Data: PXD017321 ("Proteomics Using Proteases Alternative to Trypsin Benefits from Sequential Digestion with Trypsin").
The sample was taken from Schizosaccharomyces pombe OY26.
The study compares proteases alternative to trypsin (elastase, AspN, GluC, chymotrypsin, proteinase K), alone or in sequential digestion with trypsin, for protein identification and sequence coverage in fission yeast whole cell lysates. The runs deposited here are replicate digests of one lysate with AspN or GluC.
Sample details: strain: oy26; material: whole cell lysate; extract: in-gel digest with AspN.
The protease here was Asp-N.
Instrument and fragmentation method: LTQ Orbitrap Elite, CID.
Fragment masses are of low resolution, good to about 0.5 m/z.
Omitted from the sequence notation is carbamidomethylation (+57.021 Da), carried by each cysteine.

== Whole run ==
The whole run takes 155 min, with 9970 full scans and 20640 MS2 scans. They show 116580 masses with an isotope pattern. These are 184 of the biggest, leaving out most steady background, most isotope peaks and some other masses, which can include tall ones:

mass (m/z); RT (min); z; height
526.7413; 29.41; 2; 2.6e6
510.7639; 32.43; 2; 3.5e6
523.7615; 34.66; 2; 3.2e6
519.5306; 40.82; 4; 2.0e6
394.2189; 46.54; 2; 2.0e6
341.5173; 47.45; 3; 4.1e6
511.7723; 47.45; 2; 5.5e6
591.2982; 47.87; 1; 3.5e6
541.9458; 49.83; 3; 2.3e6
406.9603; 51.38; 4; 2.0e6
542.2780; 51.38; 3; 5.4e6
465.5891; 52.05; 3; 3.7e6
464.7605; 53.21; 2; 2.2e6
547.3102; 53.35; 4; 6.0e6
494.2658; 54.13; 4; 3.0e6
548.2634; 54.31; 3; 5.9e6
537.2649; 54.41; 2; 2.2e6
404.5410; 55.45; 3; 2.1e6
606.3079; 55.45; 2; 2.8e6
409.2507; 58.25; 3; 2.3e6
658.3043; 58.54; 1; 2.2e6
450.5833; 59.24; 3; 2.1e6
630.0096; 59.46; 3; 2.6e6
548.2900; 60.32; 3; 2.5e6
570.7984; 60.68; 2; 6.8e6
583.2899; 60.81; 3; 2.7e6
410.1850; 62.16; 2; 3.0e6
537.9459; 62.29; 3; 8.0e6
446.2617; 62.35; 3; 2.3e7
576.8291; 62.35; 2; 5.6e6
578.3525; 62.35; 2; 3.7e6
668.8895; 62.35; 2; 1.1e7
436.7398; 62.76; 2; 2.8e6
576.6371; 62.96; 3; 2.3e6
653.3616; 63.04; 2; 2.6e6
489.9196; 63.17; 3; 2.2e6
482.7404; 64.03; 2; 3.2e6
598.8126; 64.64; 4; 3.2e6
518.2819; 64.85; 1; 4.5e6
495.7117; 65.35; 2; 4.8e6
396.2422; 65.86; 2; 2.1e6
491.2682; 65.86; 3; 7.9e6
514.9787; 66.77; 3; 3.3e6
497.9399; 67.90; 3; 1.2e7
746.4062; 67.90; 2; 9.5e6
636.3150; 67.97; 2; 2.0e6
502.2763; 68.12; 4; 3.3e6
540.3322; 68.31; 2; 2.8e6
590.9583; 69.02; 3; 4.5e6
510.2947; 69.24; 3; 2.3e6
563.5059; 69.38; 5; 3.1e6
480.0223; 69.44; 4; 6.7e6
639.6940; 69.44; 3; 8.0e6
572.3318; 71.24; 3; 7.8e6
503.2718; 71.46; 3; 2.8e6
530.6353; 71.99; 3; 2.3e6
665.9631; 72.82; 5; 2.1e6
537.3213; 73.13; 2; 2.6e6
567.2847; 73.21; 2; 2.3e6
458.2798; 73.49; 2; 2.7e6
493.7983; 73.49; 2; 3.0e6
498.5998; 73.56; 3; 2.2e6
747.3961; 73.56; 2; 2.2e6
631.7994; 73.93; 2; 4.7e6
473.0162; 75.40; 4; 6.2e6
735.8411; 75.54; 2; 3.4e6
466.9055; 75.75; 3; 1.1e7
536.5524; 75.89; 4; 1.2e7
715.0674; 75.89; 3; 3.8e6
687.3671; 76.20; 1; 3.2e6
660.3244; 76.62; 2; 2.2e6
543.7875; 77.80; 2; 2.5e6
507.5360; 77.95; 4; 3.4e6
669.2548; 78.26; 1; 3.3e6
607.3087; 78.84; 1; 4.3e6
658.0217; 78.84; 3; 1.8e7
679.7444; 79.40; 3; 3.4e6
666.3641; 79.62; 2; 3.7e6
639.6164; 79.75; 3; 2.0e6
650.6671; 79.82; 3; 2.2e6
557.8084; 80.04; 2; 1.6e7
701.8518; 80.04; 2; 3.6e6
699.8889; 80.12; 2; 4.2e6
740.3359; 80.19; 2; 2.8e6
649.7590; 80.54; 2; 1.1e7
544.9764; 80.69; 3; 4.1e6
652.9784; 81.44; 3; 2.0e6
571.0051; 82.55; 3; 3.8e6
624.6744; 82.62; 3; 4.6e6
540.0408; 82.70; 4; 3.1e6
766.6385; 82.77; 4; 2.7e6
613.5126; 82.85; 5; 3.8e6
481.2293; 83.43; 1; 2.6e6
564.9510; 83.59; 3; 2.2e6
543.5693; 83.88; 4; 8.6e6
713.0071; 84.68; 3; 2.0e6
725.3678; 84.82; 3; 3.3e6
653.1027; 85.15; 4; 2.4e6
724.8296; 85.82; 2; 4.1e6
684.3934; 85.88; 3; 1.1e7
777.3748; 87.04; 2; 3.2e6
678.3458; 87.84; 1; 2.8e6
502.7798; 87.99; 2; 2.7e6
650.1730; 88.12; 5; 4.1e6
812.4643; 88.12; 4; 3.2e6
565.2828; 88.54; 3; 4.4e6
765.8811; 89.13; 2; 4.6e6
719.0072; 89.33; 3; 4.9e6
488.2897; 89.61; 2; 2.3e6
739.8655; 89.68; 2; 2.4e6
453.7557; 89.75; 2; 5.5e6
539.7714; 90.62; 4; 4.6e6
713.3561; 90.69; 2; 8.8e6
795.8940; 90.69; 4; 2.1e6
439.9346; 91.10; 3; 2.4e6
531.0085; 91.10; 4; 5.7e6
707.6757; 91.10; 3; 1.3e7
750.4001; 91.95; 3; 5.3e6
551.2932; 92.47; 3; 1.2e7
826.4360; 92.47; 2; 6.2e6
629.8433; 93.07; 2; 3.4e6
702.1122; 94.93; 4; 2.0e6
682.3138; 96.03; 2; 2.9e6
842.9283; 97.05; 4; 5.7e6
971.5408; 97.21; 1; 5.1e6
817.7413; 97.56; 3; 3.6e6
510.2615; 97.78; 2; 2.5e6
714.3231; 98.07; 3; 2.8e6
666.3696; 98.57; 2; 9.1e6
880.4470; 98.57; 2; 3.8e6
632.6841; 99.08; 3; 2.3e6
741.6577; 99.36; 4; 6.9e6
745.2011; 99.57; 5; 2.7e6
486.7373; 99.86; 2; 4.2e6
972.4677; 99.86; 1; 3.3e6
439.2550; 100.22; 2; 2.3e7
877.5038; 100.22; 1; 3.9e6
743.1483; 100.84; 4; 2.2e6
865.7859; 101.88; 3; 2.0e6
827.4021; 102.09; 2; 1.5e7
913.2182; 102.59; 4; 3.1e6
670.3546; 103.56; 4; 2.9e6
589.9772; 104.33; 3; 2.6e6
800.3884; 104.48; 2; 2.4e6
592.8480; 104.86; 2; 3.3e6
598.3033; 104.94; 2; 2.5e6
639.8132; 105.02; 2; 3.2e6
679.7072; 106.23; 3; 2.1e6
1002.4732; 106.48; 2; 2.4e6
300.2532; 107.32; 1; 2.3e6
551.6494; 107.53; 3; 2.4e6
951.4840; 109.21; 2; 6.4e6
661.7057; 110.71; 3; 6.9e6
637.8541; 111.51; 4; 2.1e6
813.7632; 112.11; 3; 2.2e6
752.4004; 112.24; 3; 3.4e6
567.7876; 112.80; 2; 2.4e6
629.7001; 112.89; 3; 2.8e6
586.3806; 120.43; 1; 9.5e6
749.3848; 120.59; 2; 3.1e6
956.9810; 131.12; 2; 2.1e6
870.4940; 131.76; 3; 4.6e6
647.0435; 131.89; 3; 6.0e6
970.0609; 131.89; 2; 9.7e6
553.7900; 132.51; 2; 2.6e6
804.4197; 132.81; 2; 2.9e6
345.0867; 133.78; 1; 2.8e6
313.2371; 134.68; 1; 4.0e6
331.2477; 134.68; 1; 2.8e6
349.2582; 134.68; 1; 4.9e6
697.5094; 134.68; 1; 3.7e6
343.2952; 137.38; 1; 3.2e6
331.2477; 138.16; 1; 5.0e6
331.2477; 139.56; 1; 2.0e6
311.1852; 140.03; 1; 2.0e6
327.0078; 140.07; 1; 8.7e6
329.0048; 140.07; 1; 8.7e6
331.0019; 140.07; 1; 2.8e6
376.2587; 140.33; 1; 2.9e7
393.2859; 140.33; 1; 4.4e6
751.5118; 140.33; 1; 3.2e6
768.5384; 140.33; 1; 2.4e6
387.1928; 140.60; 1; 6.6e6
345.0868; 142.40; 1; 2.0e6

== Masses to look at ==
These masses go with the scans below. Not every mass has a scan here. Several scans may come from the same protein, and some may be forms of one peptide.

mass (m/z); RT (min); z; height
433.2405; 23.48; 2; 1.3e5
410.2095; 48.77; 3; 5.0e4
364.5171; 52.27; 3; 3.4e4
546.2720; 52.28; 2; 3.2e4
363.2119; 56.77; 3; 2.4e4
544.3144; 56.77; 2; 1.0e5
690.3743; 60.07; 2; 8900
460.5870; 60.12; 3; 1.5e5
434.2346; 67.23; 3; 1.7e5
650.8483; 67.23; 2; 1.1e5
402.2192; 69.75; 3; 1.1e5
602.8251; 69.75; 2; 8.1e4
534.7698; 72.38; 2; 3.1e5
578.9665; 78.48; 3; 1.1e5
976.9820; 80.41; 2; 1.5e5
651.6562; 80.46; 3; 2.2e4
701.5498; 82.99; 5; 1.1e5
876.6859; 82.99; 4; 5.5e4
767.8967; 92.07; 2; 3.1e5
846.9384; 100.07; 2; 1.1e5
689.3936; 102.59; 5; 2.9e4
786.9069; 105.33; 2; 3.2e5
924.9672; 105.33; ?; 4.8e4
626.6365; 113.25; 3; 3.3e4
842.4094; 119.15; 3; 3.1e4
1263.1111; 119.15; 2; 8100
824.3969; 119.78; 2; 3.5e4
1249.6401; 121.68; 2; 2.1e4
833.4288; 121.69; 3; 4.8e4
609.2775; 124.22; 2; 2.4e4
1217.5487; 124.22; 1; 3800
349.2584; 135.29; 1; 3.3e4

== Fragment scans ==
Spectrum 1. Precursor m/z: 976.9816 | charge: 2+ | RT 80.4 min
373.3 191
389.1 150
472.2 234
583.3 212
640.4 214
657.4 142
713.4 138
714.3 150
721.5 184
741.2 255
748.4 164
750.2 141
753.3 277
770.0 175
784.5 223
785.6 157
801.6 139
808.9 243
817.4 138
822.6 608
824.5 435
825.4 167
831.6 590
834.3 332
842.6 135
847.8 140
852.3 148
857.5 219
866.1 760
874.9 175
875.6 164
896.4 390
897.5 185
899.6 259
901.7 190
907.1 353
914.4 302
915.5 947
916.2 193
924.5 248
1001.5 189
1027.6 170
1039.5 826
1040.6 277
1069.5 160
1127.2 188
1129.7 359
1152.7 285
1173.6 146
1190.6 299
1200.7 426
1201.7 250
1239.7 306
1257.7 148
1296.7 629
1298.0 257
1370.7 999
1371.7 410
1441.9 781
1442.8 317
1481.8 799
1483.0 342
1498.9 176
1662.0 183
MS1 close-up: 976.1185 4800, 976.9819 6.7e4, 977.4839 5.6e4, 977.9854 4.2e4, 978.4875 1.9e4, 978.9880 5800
Best hit: DEGAVGQGSLSKAGLAGYSVS
Match confidence: 99%
Could also be: nothing close
Source protein: Phosphoribosylformylglycinamidine synthase (ade3, O14228)
Explained peaks: 583.3 -> y6; 753.3 -> y8; 824.5 -> y9; 1039.5 -> y11; 1152.7 -> y12; 1239.7 -> y13; 1296.7 -> y14; 1481.8 -> y16; 472.2 -> b5; 657.4 -> b7; 714.3 -> b8; 914.4 -> b10; 1001.5 -> b11; 1129.7 -> b12; 1200.7 -> b13; 1257.7 -> b14; 1370.7 -> b15; 1441.9 -> b16; 721.5 -> b16(2+); 1498.9 -> b17; 831.6 -> b18(2+); 924.5 -> b20(2+); 640.4 -> b7-17; 896.4 -> b10-18; 825.4 -> y9 isotope; 897.5 -> b10-18 isotope; 1040.6 -> y11 isotope; 1201.7 -> b13 isotope; 1371.7 -> b15 isotope; 1442.8 -> b16 isotope; 1483.0 -> y16 isotope

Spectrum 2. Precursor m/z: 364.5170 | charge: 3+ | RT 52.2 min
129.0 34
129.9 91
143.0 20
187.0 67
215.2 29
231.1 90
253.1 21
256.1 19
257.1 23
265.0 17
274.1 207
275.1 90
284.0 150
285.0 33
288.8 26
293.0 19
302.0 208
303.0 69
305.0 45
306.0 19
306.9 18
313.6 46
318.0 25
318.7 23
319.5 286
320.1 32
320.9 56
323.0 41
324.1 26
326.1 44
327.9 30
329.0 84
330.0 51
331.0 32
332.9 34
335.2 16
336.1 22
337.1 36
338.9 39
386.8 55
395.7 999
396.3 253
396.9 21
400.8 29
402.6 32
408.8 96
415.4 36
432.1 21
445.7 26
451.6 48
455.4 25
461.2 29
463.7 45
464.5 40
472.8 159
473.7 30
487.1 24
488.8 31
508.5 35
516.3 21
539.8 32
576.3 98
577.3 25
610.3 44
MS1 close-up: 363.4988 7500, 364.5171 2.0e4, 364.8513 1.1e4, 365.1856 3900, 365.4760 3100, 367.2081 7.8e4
Best hit: DWTIDGEKK
Match confidence: 98%
Could also be: nothing close
Source protein: Phosphoribosylformylglycinamidine synthase (ade3, O14228)
Explained peaks: 461.2 -> y4; 231.1 -> y4(2+); 576.3 -> y5; 395.7 -> y7(2+); 302.0 -> b2; 516.3 -> b4; 284.0 -> b2-18; 274.1 -> a2; 577.3 -> y5 isotope

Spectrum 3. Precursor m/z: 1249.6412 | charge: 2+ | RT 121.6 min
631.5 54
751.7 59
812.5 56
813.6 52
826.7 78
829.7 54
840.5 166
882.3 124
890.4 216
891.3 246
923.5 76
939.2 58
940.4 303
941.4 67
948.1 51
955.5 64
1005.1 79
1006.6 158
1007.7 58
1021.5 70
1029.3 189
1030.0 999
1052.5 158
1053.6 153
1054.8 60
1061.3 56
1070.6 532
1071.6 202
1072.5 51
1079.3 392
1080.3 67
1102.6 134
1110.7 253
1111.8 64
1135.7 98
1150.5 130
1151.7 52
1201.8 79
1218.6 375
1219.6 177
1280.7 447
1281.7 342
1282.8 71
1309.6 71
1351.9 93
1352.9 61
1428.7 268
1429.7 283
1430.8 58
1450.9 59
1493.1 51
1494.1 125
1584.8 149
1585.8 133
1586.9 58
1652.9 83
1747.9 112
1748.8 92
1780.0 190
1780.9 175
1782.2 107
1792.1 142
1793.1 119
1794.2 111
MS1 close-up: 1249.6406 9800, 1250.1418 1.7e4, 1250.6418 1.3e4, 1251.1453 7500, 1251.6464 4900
Best hit: DIIVPNVYRPLPDWLGNEQPY
Match confidence: 99%
Could also be: nothing close
Source protein: Mannan polymerase II complex anp1 subunit (anp1, O74745)
Explained peaks: 1006.6 -> y8; 1218.6 -> y10; 1428.7 -> y12; 1584.8 -> y13; 1747.9 -> y14; 1079.3 -> y18(2+); 1135.7 -> y19(2+); 1070.6 -> b9; 1280.7 -> b11; 1792.1 -> b15; 1110.7 -> b19(2+); 1052.5 -> b9-18; 1007.7 -> y8 isotope; 1071.6 -> b9 isotope; 1219.6 -> y10 isotope; 1281.7 -> b11 isotope; 1429.7 -> y12 isotope; 1585.8 -> y13 isotope; 1748.8 -> y14 isotope; 1793.1 -> b15 isotope

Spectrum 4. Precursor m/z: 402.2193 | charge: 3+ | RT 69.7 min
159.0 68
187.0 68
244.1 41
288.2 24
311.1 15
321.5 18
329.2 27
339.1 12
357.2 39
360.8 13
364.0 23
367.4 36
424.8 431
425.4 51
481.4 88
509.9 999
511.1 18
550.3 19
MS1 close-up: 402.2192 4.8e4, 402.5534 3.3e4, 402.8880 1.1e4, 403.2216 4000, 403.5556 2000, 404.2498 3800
Best hit: DAGLGARFELR
Match confidence: 99%
Could also be: nothing close
Source protein: Phosphoribosylformylglycinamidine synthase (ade3, O14228)
Explained peaks: 288.2 -> y2; 424.8 -> y7(2+); 481.4 -> y8(2+); 509.9 -> y9(2+); 364.0 -> y10(3+); 187.0 -> b2; 244.1 -> b3; 357.2 -> b4; 159.0 -> a2; 329.2 -> a4

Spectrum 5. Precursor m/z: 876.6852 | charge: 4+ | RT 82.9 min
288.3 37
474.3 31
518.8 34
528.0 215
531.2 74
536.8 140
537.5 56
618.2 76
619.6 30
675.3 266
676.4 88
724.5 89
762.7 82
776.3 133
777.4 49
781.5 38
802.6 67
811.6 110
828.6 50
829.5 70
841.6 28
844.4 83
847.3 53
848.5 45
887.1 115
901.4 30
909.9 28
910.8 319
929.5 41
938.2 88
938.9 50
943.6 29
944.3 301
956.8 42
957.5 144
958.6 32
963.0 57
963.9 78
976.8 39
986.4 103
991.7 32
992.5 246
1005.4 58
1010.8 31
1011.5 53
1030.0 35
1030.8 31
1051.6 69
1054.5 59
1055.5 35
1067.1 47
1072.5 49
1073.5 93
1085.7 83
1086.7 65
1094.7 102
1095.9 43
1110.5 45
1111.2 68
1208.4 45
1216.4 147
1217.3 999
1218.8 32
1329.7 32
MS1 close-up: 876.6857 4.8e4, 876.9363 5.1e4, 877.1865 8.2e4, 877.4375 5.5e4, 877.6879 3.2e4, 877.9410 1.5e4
Best hit: DEPVEFLGKVETHNHPTAVSPFPGAATGSGGEIR
Match confidence: 90%
Could also be: nothing close
Source protein: Phosphoribosylformylglycinamidine synthase (ade3, O14228)
Explained peaks: 474.3 -> y4; 531.2 -> y5; 618.2 -> y6; 675.3 -> y7; 776.3 -> y8; 847.3 -> y9; 1072.5 -> y12; 536.8 -> y12(2+); 1094.7 -> b20(2+); 762.7 -> b21(3+); 1216.4 -> b22(2+); 811.6 -> b22(3+); 944.3 -> b27(3+); 901.4 -> y10-17; 992.5 -> b18-18(2+); 1085.7 -> b20-18(2+); 676.4 -> y7 isotope; 777.4 -> y8 isotope

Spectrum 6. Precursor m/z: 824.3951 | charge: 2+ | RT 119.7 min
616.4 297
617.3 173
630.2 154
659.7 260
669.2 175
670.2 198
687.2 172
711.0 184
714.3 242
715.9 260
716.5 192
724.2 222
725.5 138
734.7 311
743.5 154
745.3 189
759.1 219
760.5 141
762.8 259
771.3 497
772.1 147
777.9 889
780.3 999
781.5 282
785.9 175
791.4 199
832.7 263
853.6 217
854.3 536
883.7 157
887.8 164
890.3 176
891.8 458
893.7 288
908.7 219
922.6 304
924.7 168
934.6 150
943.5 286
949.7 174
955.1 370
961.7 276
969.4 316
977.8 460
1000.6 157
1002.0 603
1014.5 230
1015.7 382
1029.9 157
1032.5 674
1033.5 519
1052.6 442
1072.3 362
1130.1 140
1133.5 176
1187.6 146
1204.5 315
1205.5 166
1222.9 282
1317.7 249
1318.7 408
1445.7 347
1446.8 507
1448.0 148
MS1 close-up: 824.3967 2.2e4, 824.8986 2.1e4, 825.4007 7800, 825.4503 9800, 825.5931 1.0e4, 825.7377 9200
Best hit: DLNSWAESETALQLA
Match confidence: 99%
Could also be: nothing close
Source protein: Mannan polymerase II complex anp1 subunit (anp1, O74745)
Explained peaks: 616.4 -> y6; 745.3 -> y7; 687.2 -> b6; 1133.5 -> b10; 1204.5 -> b11; 1317.7 -> b12; 1445.7 -> b13; 943.5 -> y9-18; 1187.6 -> b11-17; 1014.5 -> y10-18 or b9-18; 1032.5 -> y10 or b9; 1205.5 -> b11 isotope

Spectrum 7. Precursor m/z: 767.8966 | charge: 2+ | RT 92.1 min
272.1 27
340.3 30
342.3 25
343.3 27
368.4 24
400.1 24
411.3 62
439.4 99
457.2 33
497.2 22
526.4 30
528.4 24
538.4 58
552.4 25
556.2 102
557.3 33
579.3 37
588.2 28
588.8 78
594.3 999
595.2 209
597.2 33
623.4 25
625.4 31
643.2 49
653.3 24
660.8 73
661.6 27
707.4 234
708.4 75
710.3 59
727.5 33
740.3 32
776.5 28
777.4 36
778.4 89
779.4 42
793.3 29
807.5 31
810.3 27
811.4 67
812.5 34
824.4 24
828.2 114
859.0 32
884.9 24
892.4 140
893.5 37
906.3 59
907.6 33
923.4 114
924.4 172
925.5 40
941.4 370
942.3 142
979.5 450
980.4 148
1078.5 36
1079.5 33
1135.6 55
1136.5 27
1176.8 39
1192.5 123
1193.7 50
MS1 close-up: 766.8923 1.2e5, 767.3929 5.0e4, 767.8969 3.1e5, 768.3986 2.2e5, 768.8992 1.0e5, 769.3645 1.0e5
Best hit: DVGAGGVSNALPELVH
Match confidence: 99%
Could also be: nothing close
Source protein: Phosphoribosylformylglycinamidine synthase (ade3, O14228)
Explained peaks: 497.2 -> y4; 594.3 -> y5; 707.4 -> y6; 778.4 -> y7; 892.4 -> y8; 979.5 -> y9; 1078.5 -> y10; 1135.6 -> y11; 1192.5 -> y12; 660.8 -> y14(2+); 710.3 -> y15(2+); 272.1 -> b3; 400.1 -> b5; 457.2 -> b6; 556.2 -> b7; 643.2 -> b8; 828.2 -> b10; 941.4 -> b11; 740.3 -> b9-17; 810.3 -> b10-18; 923.4 -> b11-18; 924.4 -> b11-17; 557.3 -> b7 isotope; 595.2 -> y5 isotope; 708.4 -> y6 isotope; 779.4 -> y7 isotope; 893.5 -> y8 isotope; 925.5 -> b11-17 isotope; 942.3 -> b11 isotope; 980.4 -> y9 isotope; 1136.5 -> y11 isotope; 1193.7 -> y12 isotope

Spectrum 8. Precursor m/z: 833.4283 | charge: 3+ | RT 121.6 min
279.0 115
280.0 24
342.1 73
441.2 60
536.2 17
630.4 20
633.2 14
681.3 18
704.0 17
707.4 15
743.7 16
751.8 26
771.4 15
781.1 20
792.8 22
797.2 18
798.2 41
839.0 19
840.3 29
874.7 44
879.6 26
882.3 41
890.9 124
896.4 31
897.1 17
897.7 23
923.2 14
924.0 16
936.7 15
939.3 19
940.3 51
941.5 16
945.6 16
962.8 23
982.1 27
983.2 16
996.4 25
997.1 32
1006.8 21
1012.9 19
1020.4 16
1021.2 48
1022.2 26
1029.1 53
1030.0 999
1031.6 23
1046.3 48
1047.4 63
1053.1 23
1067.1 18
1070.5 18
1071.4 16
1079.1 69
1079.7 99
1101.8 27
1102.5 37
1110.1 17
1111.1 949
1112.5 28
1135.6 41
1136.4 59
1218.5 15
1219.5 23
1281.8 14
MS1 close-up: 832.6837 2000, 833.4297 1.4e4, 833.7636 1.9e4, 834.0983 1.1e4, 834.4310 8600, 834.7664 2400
The same neutral mass as scan 3, at another charge and at about the same time. The peaks in common include scan 3's b19(2+), y18(2+) and y19(2+).
Best hit: DIIVPNVYRPLPDWLGNEQPY
Match confidence: 99%
Could also be: nothing close
Source protein: Mannan polymerase II complex anp1 subunit (anp1, O74745)
Explained peaks: 279.0 -> y2; 792.8 -> y13(2+); 874.7 -> y14(2+); 1030.0 -> y17(2+); 1079.1 -> y18(2+); 1135.6 -> y19(2+); 342.1 -> b3; 441.2 -> b4; 982.1 -> b17(2+); 1111.1 -> b19(2+)

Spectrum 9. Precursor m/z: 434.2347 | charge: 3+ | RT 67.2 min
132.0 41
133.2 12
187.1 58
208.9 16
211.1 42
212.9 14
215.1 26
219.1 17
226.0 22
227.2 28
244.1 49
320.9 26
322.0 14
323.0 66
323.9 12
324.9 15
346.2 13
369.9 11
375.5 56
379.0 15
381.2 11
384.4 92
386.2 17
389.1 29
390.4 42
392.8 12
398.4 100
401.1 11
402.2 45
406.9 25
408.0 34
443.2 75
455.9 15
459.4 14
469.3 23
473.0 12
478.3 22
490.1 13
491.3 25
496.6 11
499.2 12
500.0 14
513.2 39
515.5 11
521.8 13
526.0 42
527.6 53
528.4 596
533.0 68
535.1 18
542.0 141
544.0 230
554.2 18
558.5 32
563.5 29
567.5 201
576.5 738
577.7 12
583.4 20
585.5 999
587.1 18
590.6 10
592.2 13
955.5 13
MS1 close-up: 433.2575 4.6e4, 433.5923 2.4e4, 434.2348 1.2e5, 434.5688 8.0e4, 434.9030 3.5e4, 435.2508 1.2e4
Best hit: DVGKPYHIATSL
Match confidence: 99%
Could also be: nothing close
Source protein: Phosphoribosylformylglycinamidine synthase (ade3, O14228)
Explained peaks: 132.0 -> y1; 544.0 -> y10(2+); 215.1 -> b2; 491.3 -> b9(2+); 542.0 -> b10(2+); 585.5 -> b11(2+); 576.5 -> b11-18(2+); 187.1 -> a2; 244.1 -> a3; 469.3 -> a5

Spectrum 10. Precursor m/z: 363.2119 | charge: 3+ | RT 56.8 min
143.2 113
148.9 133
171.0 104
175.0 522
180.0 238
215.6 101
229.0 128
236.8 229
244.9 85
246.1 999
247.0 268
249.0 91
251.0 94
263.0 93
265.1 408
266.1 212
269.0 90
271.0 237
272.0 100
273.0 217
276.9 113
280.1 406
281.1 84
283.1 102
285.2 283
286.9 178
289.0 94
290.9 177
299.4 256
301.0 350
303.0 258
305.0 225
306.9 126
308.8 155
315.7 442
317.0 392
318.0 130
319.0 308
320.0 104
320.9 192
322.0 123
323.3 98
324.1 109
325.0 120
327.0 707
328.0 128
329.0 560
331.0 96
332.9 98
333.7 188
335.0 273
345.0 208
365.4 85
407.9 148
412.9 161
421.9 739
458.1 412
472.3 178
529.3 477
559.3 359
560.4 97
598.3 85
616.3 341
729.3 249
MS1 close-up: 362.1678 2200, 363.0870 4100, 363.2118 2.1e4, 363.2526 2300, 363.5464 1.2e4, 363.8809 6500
Best hit: DRSVTGLIAR
Match confidence: 99%
Could also be: nothing close
Source protein: Phosphoribosylformylglycinamidine synthase (ade3, O14228)
Explained peaks: 175.0 -> y1; 246.1 -> y2; 472.3 -> y4; 236.8 -> y4(2+); 529.3 -> y5; 265.1 -> y5(2+); 315.7 -> y6(2+); 458.1 -> b4; 559.3 -> b5; 280.1 -> b5(2+); 616.3 -> b6; 308.8 -> b6(2+); 421.9 -> b8(2+); 180.0 -> b3(2+) or y3(2+); 365.4 -> y7(2+) or b7(2+); 729.3 -> b7 or y7; 560.4 -> b5 isotope

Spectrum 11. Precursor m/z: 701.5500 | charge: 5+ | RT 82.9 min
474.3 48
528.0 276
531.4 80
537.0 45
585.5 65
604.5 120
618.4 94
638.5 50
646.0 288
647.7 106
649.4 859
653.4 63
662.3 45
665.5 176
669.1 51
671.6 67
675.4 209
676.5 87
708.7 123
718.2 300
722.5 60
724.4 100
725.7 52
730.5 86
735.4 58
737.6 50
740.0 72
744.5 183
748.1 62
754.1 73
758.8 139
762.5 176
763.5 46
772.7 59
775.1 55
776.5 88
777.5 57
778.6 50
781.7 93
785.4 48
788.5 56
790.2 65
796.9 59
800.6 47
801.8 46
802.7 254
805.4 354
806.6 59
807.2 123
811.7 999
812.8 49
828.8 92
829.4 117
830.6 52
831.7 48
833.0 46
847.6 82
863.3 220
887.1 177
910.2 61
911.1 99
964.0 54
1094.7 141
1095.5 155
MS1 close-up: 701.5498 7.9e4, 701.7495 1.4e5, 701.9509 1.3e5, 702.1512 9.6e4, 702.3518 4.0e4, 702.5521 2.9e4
Same neutral mass as scan 5, at another charge and at about the same time. The peaks in common include that scan's b20(2+), b22(3+), y4, y5, y6, y7, y8 and y9.
Best hit: DEPVEFLGKVETHNHPTAVSPFPGAATGSGGEIR
Match confidence: 90%
Could also be: nothing close
Source protein: Phosphoribosylformylglycinamidine synthase (ade3, O14228)
Explained peaks: 474.3 -> y4; 531.4 -> y5; 618.4 -> y6; 675.4 -> y7; 776.5 -> y8; 847.6 -> y9; 1094.7 -> b20(2+); 811.7 -> b22(3+); 676.5 -> y7 isotope; 777.5 -> y8 isotope

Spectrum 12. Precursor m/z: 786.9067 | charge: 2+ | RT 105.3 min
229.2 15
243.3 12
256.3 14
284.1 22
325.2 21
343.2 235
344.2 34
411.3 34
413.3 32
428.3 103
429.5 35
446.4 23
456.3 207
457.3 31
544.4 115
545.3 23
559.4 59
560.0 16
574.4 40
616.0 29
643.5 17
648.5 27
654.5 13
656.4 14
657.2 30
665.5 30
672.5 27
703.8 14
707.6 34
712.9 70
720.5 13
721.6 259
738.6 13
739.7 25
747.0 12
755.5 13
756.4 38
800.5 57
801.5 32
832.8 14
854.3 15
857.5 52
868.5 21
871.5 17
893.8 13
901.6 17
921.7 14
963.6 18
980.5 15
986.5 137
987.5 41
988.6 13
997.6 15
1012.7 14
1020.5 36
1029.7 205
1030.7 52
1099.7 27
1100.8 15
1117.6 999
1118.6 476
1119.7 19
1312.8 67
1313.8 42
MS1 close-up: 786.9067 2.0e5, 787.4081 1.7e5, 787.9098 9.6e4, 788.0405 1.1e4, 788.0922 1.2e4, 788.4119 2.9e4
Best hit: DLNIPGYKQPWEL
Match confidence: 99%
Could also be: nothing close
Source protein: Phosphoribosylformylglycinamidine synthase (ade3, O14228)
Explained peaks: 544.4 -> y4; 672.5 -> y5; 800.5 -> y6; 1020.5 -> y8; 1117.6 -> y9; 559.4 -> y9(2+); 616.0 -> y10(2+); 343.2 -> b3; 456.3 -> b4; 1029.7 -> b9; 1312.8 -> b11; 721.6 -> b12(2+); 1099.7 -> y9-18; 325.2 -> b3-18; 756.4 -> b7-17; 428.3 -> a4; 457.3 -> b4 isotope; 545.3 -> y4 isotope; 801.5 -> y6 isotope; 1030.7 -> b9 isotope; 1100.8 -> y9-18 isotope; 1118.6 -> y9 isotope; 1313.8 -> b11 isotope

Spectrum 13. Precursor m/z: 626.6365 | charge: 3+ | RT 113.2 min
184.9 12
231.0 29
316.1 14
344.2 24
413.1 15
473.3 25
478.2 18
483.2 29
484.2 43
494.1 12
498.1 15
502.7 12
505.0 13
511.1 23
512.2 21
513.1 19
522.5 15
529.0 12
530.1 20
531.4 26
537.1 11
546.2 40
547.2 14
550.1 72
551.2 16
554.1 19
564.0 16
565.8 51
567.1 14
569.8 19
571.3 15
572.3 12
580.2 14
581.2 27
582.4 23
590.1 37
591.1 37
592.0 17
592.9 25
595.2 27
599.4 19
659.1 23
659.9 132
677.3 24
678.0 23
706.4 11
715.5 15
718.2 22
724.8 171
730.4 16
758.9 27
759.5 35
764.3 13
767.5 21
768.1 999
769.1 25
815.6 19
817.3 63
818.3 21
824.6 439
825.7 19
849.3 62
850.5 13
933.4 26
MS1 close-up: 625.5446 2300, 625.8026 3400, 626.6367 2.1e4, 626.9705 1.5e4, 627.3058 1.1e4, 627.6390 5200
Best hit: DDISEEMLKSALNHLY
Match confidence: 99%
Could also be: nothing close
Source protein: Phosphoribosylformylglycinamidine synthase (ade3, O14228)
Explained peaks: 546.2 -> y4; 817.3 -> y7; 473.3 -> y8(2+); 595.2 -> y10(2+); 659.9 -> y11(2+); 724.8 -> y12(2+); 768.1 -> y13(2+); 824.6 -> y14(2+); 231.0 -> b2; 344.2 -> b3; 933.4 -> b8; 531.4 -> b9(2+); 547.2 -> y4 isotope; 818.3 -> y7 isotope

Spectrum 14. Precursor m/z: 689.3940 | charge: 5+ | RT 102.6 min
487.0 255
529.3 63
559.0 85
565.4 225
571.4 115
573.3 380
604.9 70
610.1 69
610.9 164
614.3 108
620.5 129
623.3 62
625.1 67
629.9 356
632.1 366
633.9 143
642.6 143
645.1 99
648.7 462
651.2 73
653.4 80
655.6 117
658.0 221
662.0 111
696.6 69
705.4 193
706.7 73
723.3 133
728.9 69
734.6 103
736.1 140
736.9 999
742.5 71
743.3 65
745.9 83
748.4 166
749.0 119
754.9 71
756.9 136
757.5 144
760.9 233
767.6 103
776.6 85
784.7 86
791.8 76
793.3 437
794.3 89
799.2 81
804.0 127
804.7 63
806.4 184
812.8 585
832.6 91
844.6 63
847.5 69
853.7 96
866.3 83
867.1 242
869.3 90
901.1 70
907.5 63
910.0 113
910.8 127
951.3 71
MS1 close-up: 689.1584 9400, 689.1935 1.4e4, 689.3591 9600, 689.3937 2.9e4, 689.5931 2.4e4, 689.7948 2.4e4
Best hit: DAVERVLRMPAVASKSFLITIGDRSVTGLIAR picked at isotope +1
Match confidence: 90%
Could also be: nothing close
Source protein: Phosphoribosylformylglycinamidine synthase (ade3, O14228)
Explained peaks: 529.3 -> y5; 793.3 -> y15(2+); 910.0 -> y17(2+); 571.4 -> b5; 748.4 -> b14(2+); 812.8 -> b15(2+); 653.4 -> b6-17

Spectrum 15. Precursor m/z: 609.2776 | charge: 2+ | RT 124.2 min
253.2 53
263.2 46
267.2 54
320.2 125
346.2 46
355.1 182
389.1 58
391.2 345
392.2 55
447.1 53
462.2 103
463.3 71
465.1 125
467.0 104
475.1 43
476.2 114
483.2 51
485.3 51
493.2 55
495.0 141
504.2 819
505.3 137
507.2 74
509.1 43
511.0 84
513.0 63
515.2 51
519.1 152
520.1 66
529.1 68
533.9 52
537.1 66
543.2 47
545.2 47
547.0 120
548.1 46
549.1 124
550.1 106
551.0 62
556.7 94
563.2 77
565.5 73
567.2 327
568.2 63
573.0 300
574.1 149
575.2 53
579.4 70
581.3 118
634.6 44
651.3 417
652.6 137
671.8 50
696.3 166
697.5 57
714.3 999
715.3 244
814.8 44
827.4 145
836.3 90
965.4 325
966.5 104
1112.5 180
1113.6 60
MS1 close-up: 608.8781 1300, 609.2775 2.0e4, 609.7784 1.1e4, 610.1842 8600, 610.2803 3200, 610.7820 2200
Best hit: DFGAIFGQEFS
Match confidence: 99%
Could also be: nothing close
Source protein: Mannan polymerase II complex anp1 subunit (anp1, O74745)
Explained peaks: 253.2 -> y2; 567.2 -> y5; 714.3 -> y6; 827.4 -> y7; 263.2 -> b2; 320.2 -> b3; 391.2 -> b4; 504.2 -> b5; 651.3 -> b6; 836.3 -> b8; 965.4 -> b9; 1112.5 -> b10; 493.2 -> y4-17; 549.1 -> y5-18; 696.3 -> y6-18; 476.2 -> a5; 392.2 -> b4 isotope; 505.3 -> b5 isotope; 568.2 -> y5 isotope; 697.5 -> y6-18 isotope; 715.3 -> y6 isotope; 966.5 -> b9 isotope; 1113.6 -> b10 isotope

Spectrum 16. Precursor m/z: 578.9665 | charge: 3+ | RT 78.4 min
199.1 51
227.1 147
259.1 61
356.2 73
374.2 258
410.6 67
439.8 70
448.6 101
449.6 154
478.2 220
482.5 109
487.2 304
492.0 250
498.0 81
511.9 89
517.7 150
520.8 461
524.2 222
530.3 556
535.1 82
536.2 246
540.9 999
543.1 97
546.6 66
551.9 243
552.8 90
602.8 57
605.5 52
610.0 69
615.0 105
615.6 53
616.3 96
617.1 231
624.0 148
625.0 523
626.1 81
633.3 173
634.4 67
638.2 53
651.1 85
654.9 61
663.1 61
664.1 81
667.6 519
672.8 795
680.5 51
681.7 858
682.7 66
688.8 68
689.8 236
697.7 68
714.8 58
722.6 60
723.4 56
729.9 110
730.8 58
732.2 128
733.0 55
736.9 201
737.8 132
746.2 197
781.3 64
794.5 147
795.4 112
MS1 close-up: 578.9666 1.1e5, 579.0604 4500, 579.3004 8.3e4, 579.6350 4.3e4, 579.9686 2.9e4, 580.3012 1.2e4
Best hit: DRMTEALRFKLPEE
Match confidence: 99%
Could also be: nothing close
Source protein: Phosphoribosylformylglycinamidine synthase (ade3, O14228)
Explained peaks: 374.2 -> y3; 540.9 -> y13(3+); 633.3 -> b5; 625.0 -> b10(2+); 681.7 -> b11(2+); 729.9 -> b12(2+); 794.5 -> b13(2+); 530.3 -> b13(3+); 259.1 -> y2-18; 356.2 -> y3-18; 551.9 -> y9(2+) or b9-18(2+); 634.4 -> b5 isotope

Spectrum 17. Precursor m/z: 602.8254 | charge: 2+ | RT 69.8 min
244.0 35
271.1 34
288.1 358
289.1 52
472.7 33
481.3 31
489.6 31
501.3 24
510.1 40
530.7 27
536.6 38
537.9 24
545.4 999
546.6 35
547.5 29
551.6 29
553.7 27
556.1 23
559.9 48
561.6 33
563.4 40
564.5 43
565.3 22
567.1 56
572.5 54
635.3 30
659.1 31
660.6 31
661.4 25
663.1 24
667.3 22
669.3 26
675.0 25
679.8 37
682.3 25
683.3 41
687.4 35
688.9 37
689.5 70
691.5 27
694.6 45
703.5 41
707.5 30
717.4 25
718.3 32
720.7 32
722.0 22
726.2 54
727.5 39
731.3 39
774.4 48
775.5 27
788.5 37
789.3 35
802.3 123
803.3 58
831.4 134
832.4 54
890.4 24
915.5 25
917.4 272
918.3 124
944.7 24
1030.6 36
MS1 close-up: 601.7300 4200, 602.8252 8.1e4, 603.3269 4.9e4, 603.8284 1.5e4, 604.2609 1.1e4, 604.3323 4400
Best hit: DAGLGARFELR
Match confidence: 99%
Could also be: nothing close
Source protein: Phosphoribosylformylglycinamidine synthase (ade3, O14228)
Explained peaks: 288.1 -> y2; 564.5 -> y4; 545.4 -> y10(2+); 788.5 -> b8; 917.4 -> b9; 1030.6 -> b10; 703.5 -> y5-17; 774.4 -> y6-17; 831.4 -> y7-17; 775.5 -> y6-17 isotope; 832.4 -> y7-17 isotope; 918.3 -> b9 isotope

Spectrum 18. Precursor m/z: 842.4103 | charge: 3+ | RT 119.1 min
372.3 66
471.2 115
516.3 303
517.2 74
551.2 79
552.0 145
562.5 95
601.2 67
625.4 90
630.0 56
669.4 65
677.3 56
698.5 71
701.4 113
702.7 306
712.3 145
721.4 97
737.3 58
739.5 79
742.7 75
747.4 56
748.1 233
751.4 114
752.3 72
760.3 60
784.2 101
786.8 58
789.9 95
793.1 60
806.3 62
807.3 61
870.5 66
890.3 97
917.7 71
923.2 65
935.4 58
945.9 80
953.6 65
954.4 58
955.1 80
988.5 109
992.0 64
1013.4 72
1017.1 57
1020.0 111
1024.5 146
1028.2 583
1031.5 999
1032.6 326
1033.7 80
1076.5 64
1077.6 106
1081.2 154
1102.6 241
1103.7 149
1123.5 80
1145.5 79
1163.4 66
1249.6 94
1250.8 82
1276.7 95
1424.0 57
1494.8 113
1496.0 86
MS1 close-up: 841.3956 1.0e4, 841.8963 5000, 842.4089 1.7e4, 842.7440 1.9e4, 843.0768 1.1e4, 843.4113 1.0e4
Best hit: DNAAVFEGNSGTLFAPVNGIWSMK
Match confidence: 90%
Could also be: nothing close
Source protein: Phosphoribosylformylglycinamidine synthase (ade3, O14228)
Explained peaks: 551.2 -> y4; 721.4 -> y6; 1031.5 -> y9; 516.3 -> y9(2+); 1102.6 -> y10; 552.0 -> y10(2+); 1249.6 -> y11; 625.4 -> y11(2+); 890.3 -> y17(2+); 1028.2 -> y19(2+); 1077.6 -> y20(2+); 372.3 -> b4; 471.2 -> b5; 747.4 -> b7; 1163.4 -> b12; 1276.7 -> b13; 712.3 -> b14(2+); 1494.8 -> b15; 748.1 -> b15(2+); 1081.2 -> b21(2+); 601.2 -> b6-17; 1145.5 -> b12-18; 988.5 -> b20(2+) or b10-17; 1032.6 -> y9 isotope; 1103.7 -> y10 isotope; 1496.0 -> b15 isotope

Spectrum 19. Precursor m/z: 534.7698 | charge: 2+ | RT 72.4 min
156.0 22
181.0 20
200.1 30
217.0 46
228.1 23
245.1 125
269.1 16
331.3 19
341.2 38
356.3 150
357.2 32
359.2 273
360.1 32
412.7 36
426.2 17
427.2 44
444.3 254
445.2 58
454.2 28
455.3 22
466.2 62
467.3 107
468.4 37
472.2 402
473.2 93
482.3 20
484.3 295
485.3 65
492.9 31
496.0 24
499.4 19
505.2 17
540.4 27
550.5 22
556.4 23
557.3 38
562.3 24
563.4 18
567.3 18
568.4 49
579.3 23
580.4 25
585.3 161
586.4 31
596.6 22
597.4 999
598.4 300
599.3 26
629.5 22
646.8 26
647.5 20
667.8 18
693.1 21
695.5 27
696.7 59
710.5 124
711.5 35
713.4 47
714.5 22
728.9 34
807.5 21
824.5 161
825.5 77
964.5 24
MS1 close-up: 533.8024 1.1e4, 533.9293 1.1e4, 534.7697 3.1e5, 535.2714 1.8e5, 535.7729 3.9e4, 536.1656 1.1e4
Best hit: DENIIQSIH
Match confidence: 99%
Could also be: nothing close
Source protein: Phosphoribosylformylglycinamidine synthase (ade3, O14228)
Explained peaks: 156.0 -> y1; 269.1 -> y2; 356.3 -> y3; 484.3 -> y4; 597.4 -> y5; 710.5 -> y6; 824.5 -> y7; 245.1 -> b2; 359.2 -> b3; 472.2 -> b4; 585.3 -> b5; 713.4 -> b6; 466.2 -> y4-18; 467.3 -> y4-17; 579.3 -> y5-18; 580.4 -> y5-17; 807.5 -> y7-17; 341.2 -> b3-18; 454.2 -> b4-18; 567.3 -> b5-18; 695.5 -> b6-18; 217.0 -> a2; 444.3 -> a4; 557.3 -> a5; 357.2 -> y3 isotope; 360.1 -> b3 isotope; 468.4 -> y4-17 isotope; 473.2 -> b4 isotope; 485.3 -> y4 isotope; 586.4 -> b5 isotope; 598.4 -> y5 isotope; 711.5 -> y6 isotope; 714.5 -> b6 isotope; 825.5 -> y7 isotope

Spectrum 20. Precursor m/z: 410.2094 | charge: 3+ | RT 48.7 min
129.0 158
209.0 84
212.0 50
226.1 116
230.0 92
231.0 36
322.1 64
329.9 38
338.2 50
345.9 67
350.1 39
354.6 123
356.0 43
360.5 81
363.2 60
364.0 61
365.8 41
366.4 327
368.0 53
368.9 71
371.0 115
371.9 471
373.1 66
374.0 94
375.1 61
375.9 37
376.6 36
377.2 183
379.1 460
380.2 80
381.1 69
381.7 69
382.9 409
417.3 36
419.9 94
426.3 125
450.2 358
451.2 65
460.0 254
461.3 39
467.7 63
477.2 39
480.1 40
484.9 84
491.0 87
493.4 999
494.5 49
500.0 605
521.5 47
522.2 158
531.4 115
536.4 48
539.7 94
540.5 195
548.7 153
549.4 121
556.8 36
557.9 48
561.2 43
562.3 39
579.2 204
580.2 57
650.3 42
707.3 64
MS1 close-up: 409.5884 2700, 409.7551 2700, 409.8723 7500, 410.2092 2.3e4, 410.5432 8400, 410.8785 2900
Best hit: DKFMKEAGFR
Match confidence: 99%
Could also be: nothing close
Source protein: Cytosine-containing mismatch-binding protein 1 (cmb1, Q10241)
Explained peaks: 322.1 -> y2; 379.1 -> y3; 450.2 -> y4; 579.2 -> y5; 707.3 -> y6; 354.6 -> y6(2+); 419.9 -> y7(2+); 493.4 -> y8(2+); 371.9 -> y9(3+); 522.2 -> b4; 650.3 -> b5; 363.2 -> a3; 226.1 -> b2-18 or y4(2+); 380.2 -> y3 isotope; 451.2 -> y4 isotope; 580.2 -> y5 isotope

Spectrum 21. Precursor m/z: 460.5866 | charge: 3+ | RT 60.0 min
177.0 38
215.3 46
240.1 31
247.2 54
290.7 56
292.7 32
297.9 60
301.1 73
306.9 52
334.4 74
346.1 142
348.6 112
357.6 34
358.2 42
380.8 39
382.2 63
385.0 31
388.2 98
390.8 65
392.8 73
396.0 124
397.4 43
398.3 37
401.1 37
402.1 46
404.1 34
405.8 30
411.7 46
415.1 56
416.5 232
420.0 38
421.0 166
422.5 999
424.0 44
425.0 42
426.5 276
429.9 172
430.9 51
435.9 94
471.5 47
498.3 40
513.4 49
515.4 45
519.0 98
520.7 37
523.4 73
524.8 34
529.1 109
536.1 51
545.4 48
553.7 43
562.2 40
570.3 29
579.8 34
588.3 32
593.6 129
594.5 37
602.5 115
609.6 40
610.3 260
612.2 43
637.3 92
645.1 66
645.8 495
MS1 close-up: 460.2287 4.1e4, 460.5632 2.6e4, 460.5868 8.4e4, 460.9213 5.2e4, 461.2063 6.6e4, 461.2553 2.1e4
Best hit: DLRKVMNAKFTG
Match confidence: 98%
Could also be: nothing close
Source protein: Mannan polymerase II complex anp1 subunit (anp1, O74745)
Explained peaks: 177.0 -> y2; 637.3 -> y6; 422.5 -> y11(3+); 513.4 -> b4; 529.1 -> b9(2+); 602.5 -> b10(2+); 435.9 -> b11(3+); 593.6 -> b10-18(2+)

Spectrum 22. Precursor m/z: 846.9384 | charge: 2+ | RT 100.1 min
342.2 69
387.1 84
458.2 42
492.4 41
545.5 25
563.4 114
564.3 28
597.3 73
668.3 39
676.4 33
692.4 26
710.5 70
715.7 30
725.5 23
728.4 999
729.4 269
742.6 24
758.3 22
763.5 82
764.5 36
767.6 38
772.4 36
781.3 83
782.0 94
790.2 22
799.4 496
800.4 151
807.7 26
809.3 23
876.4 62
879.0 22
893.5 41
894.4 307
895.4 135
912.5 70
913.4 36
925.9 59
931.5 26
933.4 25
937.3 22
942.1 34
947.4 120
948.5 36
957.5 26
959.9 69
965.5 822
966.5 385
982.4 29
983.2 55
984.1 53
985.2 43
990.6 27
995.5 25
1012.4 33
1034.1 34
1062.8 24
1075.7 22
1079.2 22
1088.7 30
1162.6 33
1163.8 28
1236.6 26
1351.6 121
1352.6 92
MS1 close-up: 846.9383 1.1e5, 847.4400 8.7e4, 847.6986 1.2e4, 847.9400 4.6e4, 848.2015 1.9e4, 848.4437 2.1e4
Best hit: DSSLKSYLAPSSDPIL
Match confidence: 99%
Could also be: nothing close
Source protein: Phosphoribosylformylglycinamidine synthase (ade3, O14228)
Explained peaks: 342.2 -> y3; 728.4 -> y7; 799.4 -> y8; 912.5 -> y9; 1162.6 -> y11; 781.3 -> b7; 894.4 -> b8; 965.5 -> b9; 1236.6 -> b12; 1351.6 -> b13; 763.5 -> b7-18; 876.4 -> b8-18; 947.4 -> b9-18; 729.4 -> y7 isotope; 764.5 -> b7-18 isotope; 800.4 -> y8 isotope; 895.4 -> b8 isotope; 913.4 -> y9 isotope; 966.5 -> b9 isotope; 1163.8 -> y11 isotope; 1352.6 -> b13 isotope

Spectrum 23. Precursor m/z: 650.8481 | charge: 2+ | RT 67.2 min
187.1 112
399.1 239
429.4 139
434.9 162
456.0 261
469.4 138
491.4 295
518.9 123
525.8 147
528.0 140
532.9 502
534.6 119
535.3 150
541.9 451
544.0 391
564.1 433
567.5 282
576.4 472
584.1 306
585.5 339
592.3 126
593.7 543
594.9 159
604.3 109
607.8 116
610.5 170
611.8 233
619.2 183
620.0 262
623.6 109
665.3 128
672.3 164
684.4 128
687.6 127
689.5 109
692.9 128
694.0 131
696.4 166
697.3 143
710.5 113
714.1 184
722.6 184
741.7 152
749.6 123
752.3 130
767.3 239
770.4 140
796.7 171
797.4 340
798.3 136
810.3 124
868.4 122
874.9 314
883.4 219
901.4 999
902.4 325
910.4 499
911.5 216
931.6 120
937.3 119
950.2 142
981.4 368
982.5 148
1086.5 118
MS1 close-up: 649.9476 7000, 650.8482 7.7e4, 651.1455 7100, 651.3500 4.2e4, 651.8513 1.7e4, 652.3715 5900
Same neutral mass as scan 9, at another charge and at about the same time. Recurring here: scan 9's b10(2+), b11(2+) and y10(2+).
Best hit: DVGKPYHIATSL
Match confidence: 99%
Could also be: nothing close
Source protein: Phosphoribosylformylglycinamidine synthase (ade3, O14228)
Explained peaks: 901.4 -> y8; 1086.5 -> y10; 544.0 -> y10(2+); 593.7 -> y11(2+); 797.4 -> b7; 910.4 -> b8; 981.4 -> b9; 541.9 -> b10(2+); 585.5 -> b11(2+); 883.4 -> y8-18; 187.1 -> a2; 469.4 -> a5; 798.3 -> b7 isotope; 902.4 -> y8 isotope; 911.5 -> b8 isotope; 982.5 -> b9 isotope

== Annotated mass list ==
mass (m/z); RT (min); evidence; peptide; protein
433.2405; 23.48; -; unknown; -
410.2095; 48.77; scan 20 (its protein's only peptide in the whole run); DKFMKEAGFR; cmb1 (rests on one peptide)
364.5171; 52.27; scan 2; DWTIDGEKK; ade3
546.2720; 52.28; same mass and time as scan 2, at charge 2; DWTIDGEKK; ade3
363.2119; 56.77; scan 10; DRSVTGLIAR; ade3
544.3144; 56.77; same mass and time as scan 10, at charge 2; DRSVTGLIAR; ade3
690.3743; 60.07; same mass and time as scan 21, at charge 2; DLRKVMNAKFTG; anp1
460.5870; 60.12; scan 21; DLRKVMNAKFTG; anp1
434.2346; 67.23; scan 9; DVGKPYHIATSL; ade3
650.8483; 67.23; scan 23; DVGKPYHIATSL; ade3
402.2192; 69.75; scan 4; DAGLGARFELR; ade3
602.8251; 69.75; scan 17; DAGLGARFELR; ade3
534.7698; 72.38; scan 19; DENIIQSIH; ade3
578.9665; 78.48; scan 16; DRMTEALRFKLPEE; ade3
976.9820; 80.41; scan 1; DEGAVGQGSLSKAGLAGYSVS; ade3
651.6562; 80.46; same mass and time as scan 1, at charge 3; DEGAVGQGSLSKAGLAGYSVS; ade3
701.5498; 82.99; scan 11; DEPVEFLGKVETHNHPTAVSPFPGAATGSGGEIR; ade3
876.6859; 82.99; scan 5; DEPVEFLGKVETHNHPTAVSPFPGAATGSGGEIR; ade3
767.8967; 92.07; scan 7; DVGAGGVSNALPELVH; ade3
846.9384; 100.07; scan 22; DSSLKSYLAPSSDPIL; ade3
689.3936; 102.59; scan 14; DAVERVLRMPAVASKSFLITIGDRSVTGLIAR picked at isotope +1; ade3
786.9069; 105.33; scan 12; DLNIPGYKQPWEL; ade3
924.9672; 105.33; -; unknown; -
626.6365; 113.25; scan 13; DDISEEMLKSALNHLY; ade3
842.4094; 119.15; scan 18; DNAAVFEGNSGTLFAPVNGIWSMK; ade3
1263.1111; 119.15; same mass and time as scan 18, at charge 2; DNAAVFEGNSGTLFAPVNGIWSMK; ade3
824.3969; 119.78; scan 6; DLNSWAESETALQLA; anp1
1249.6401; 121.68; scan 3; DIIVPNVYRPLPDWLGNEQPY; anp1
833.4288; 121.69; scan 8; DIIVPNVYRPLPDWLGNEQPY; anp1
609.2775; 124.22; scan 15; DFGAIFGQEFS; anp1
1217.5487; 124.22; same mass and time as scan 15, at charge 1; DFGAIFGQEFS; anp1
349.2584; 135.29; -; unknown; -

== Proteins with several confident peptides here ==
- Scans 1, 2, 4, 5, 7, 9, 10, 11, 12, 13, 14, 16, 17, 18, 19, 22 and 23: 14 peptides of Phosphoribosylformylglycinamidine synthase (ade3, O14228). These scans cover residues 113-142, 232-240, 265-368, 498-533 and 632-679 of its 1323 residues.
- Scans 3, 6, 8, 15 and 21: 4 peptides of Mannan polymerase II complex anp1 subunit (anp1, O74745). These scans cover residues 81-92, 173-183 and 241-276 of its 430 residues.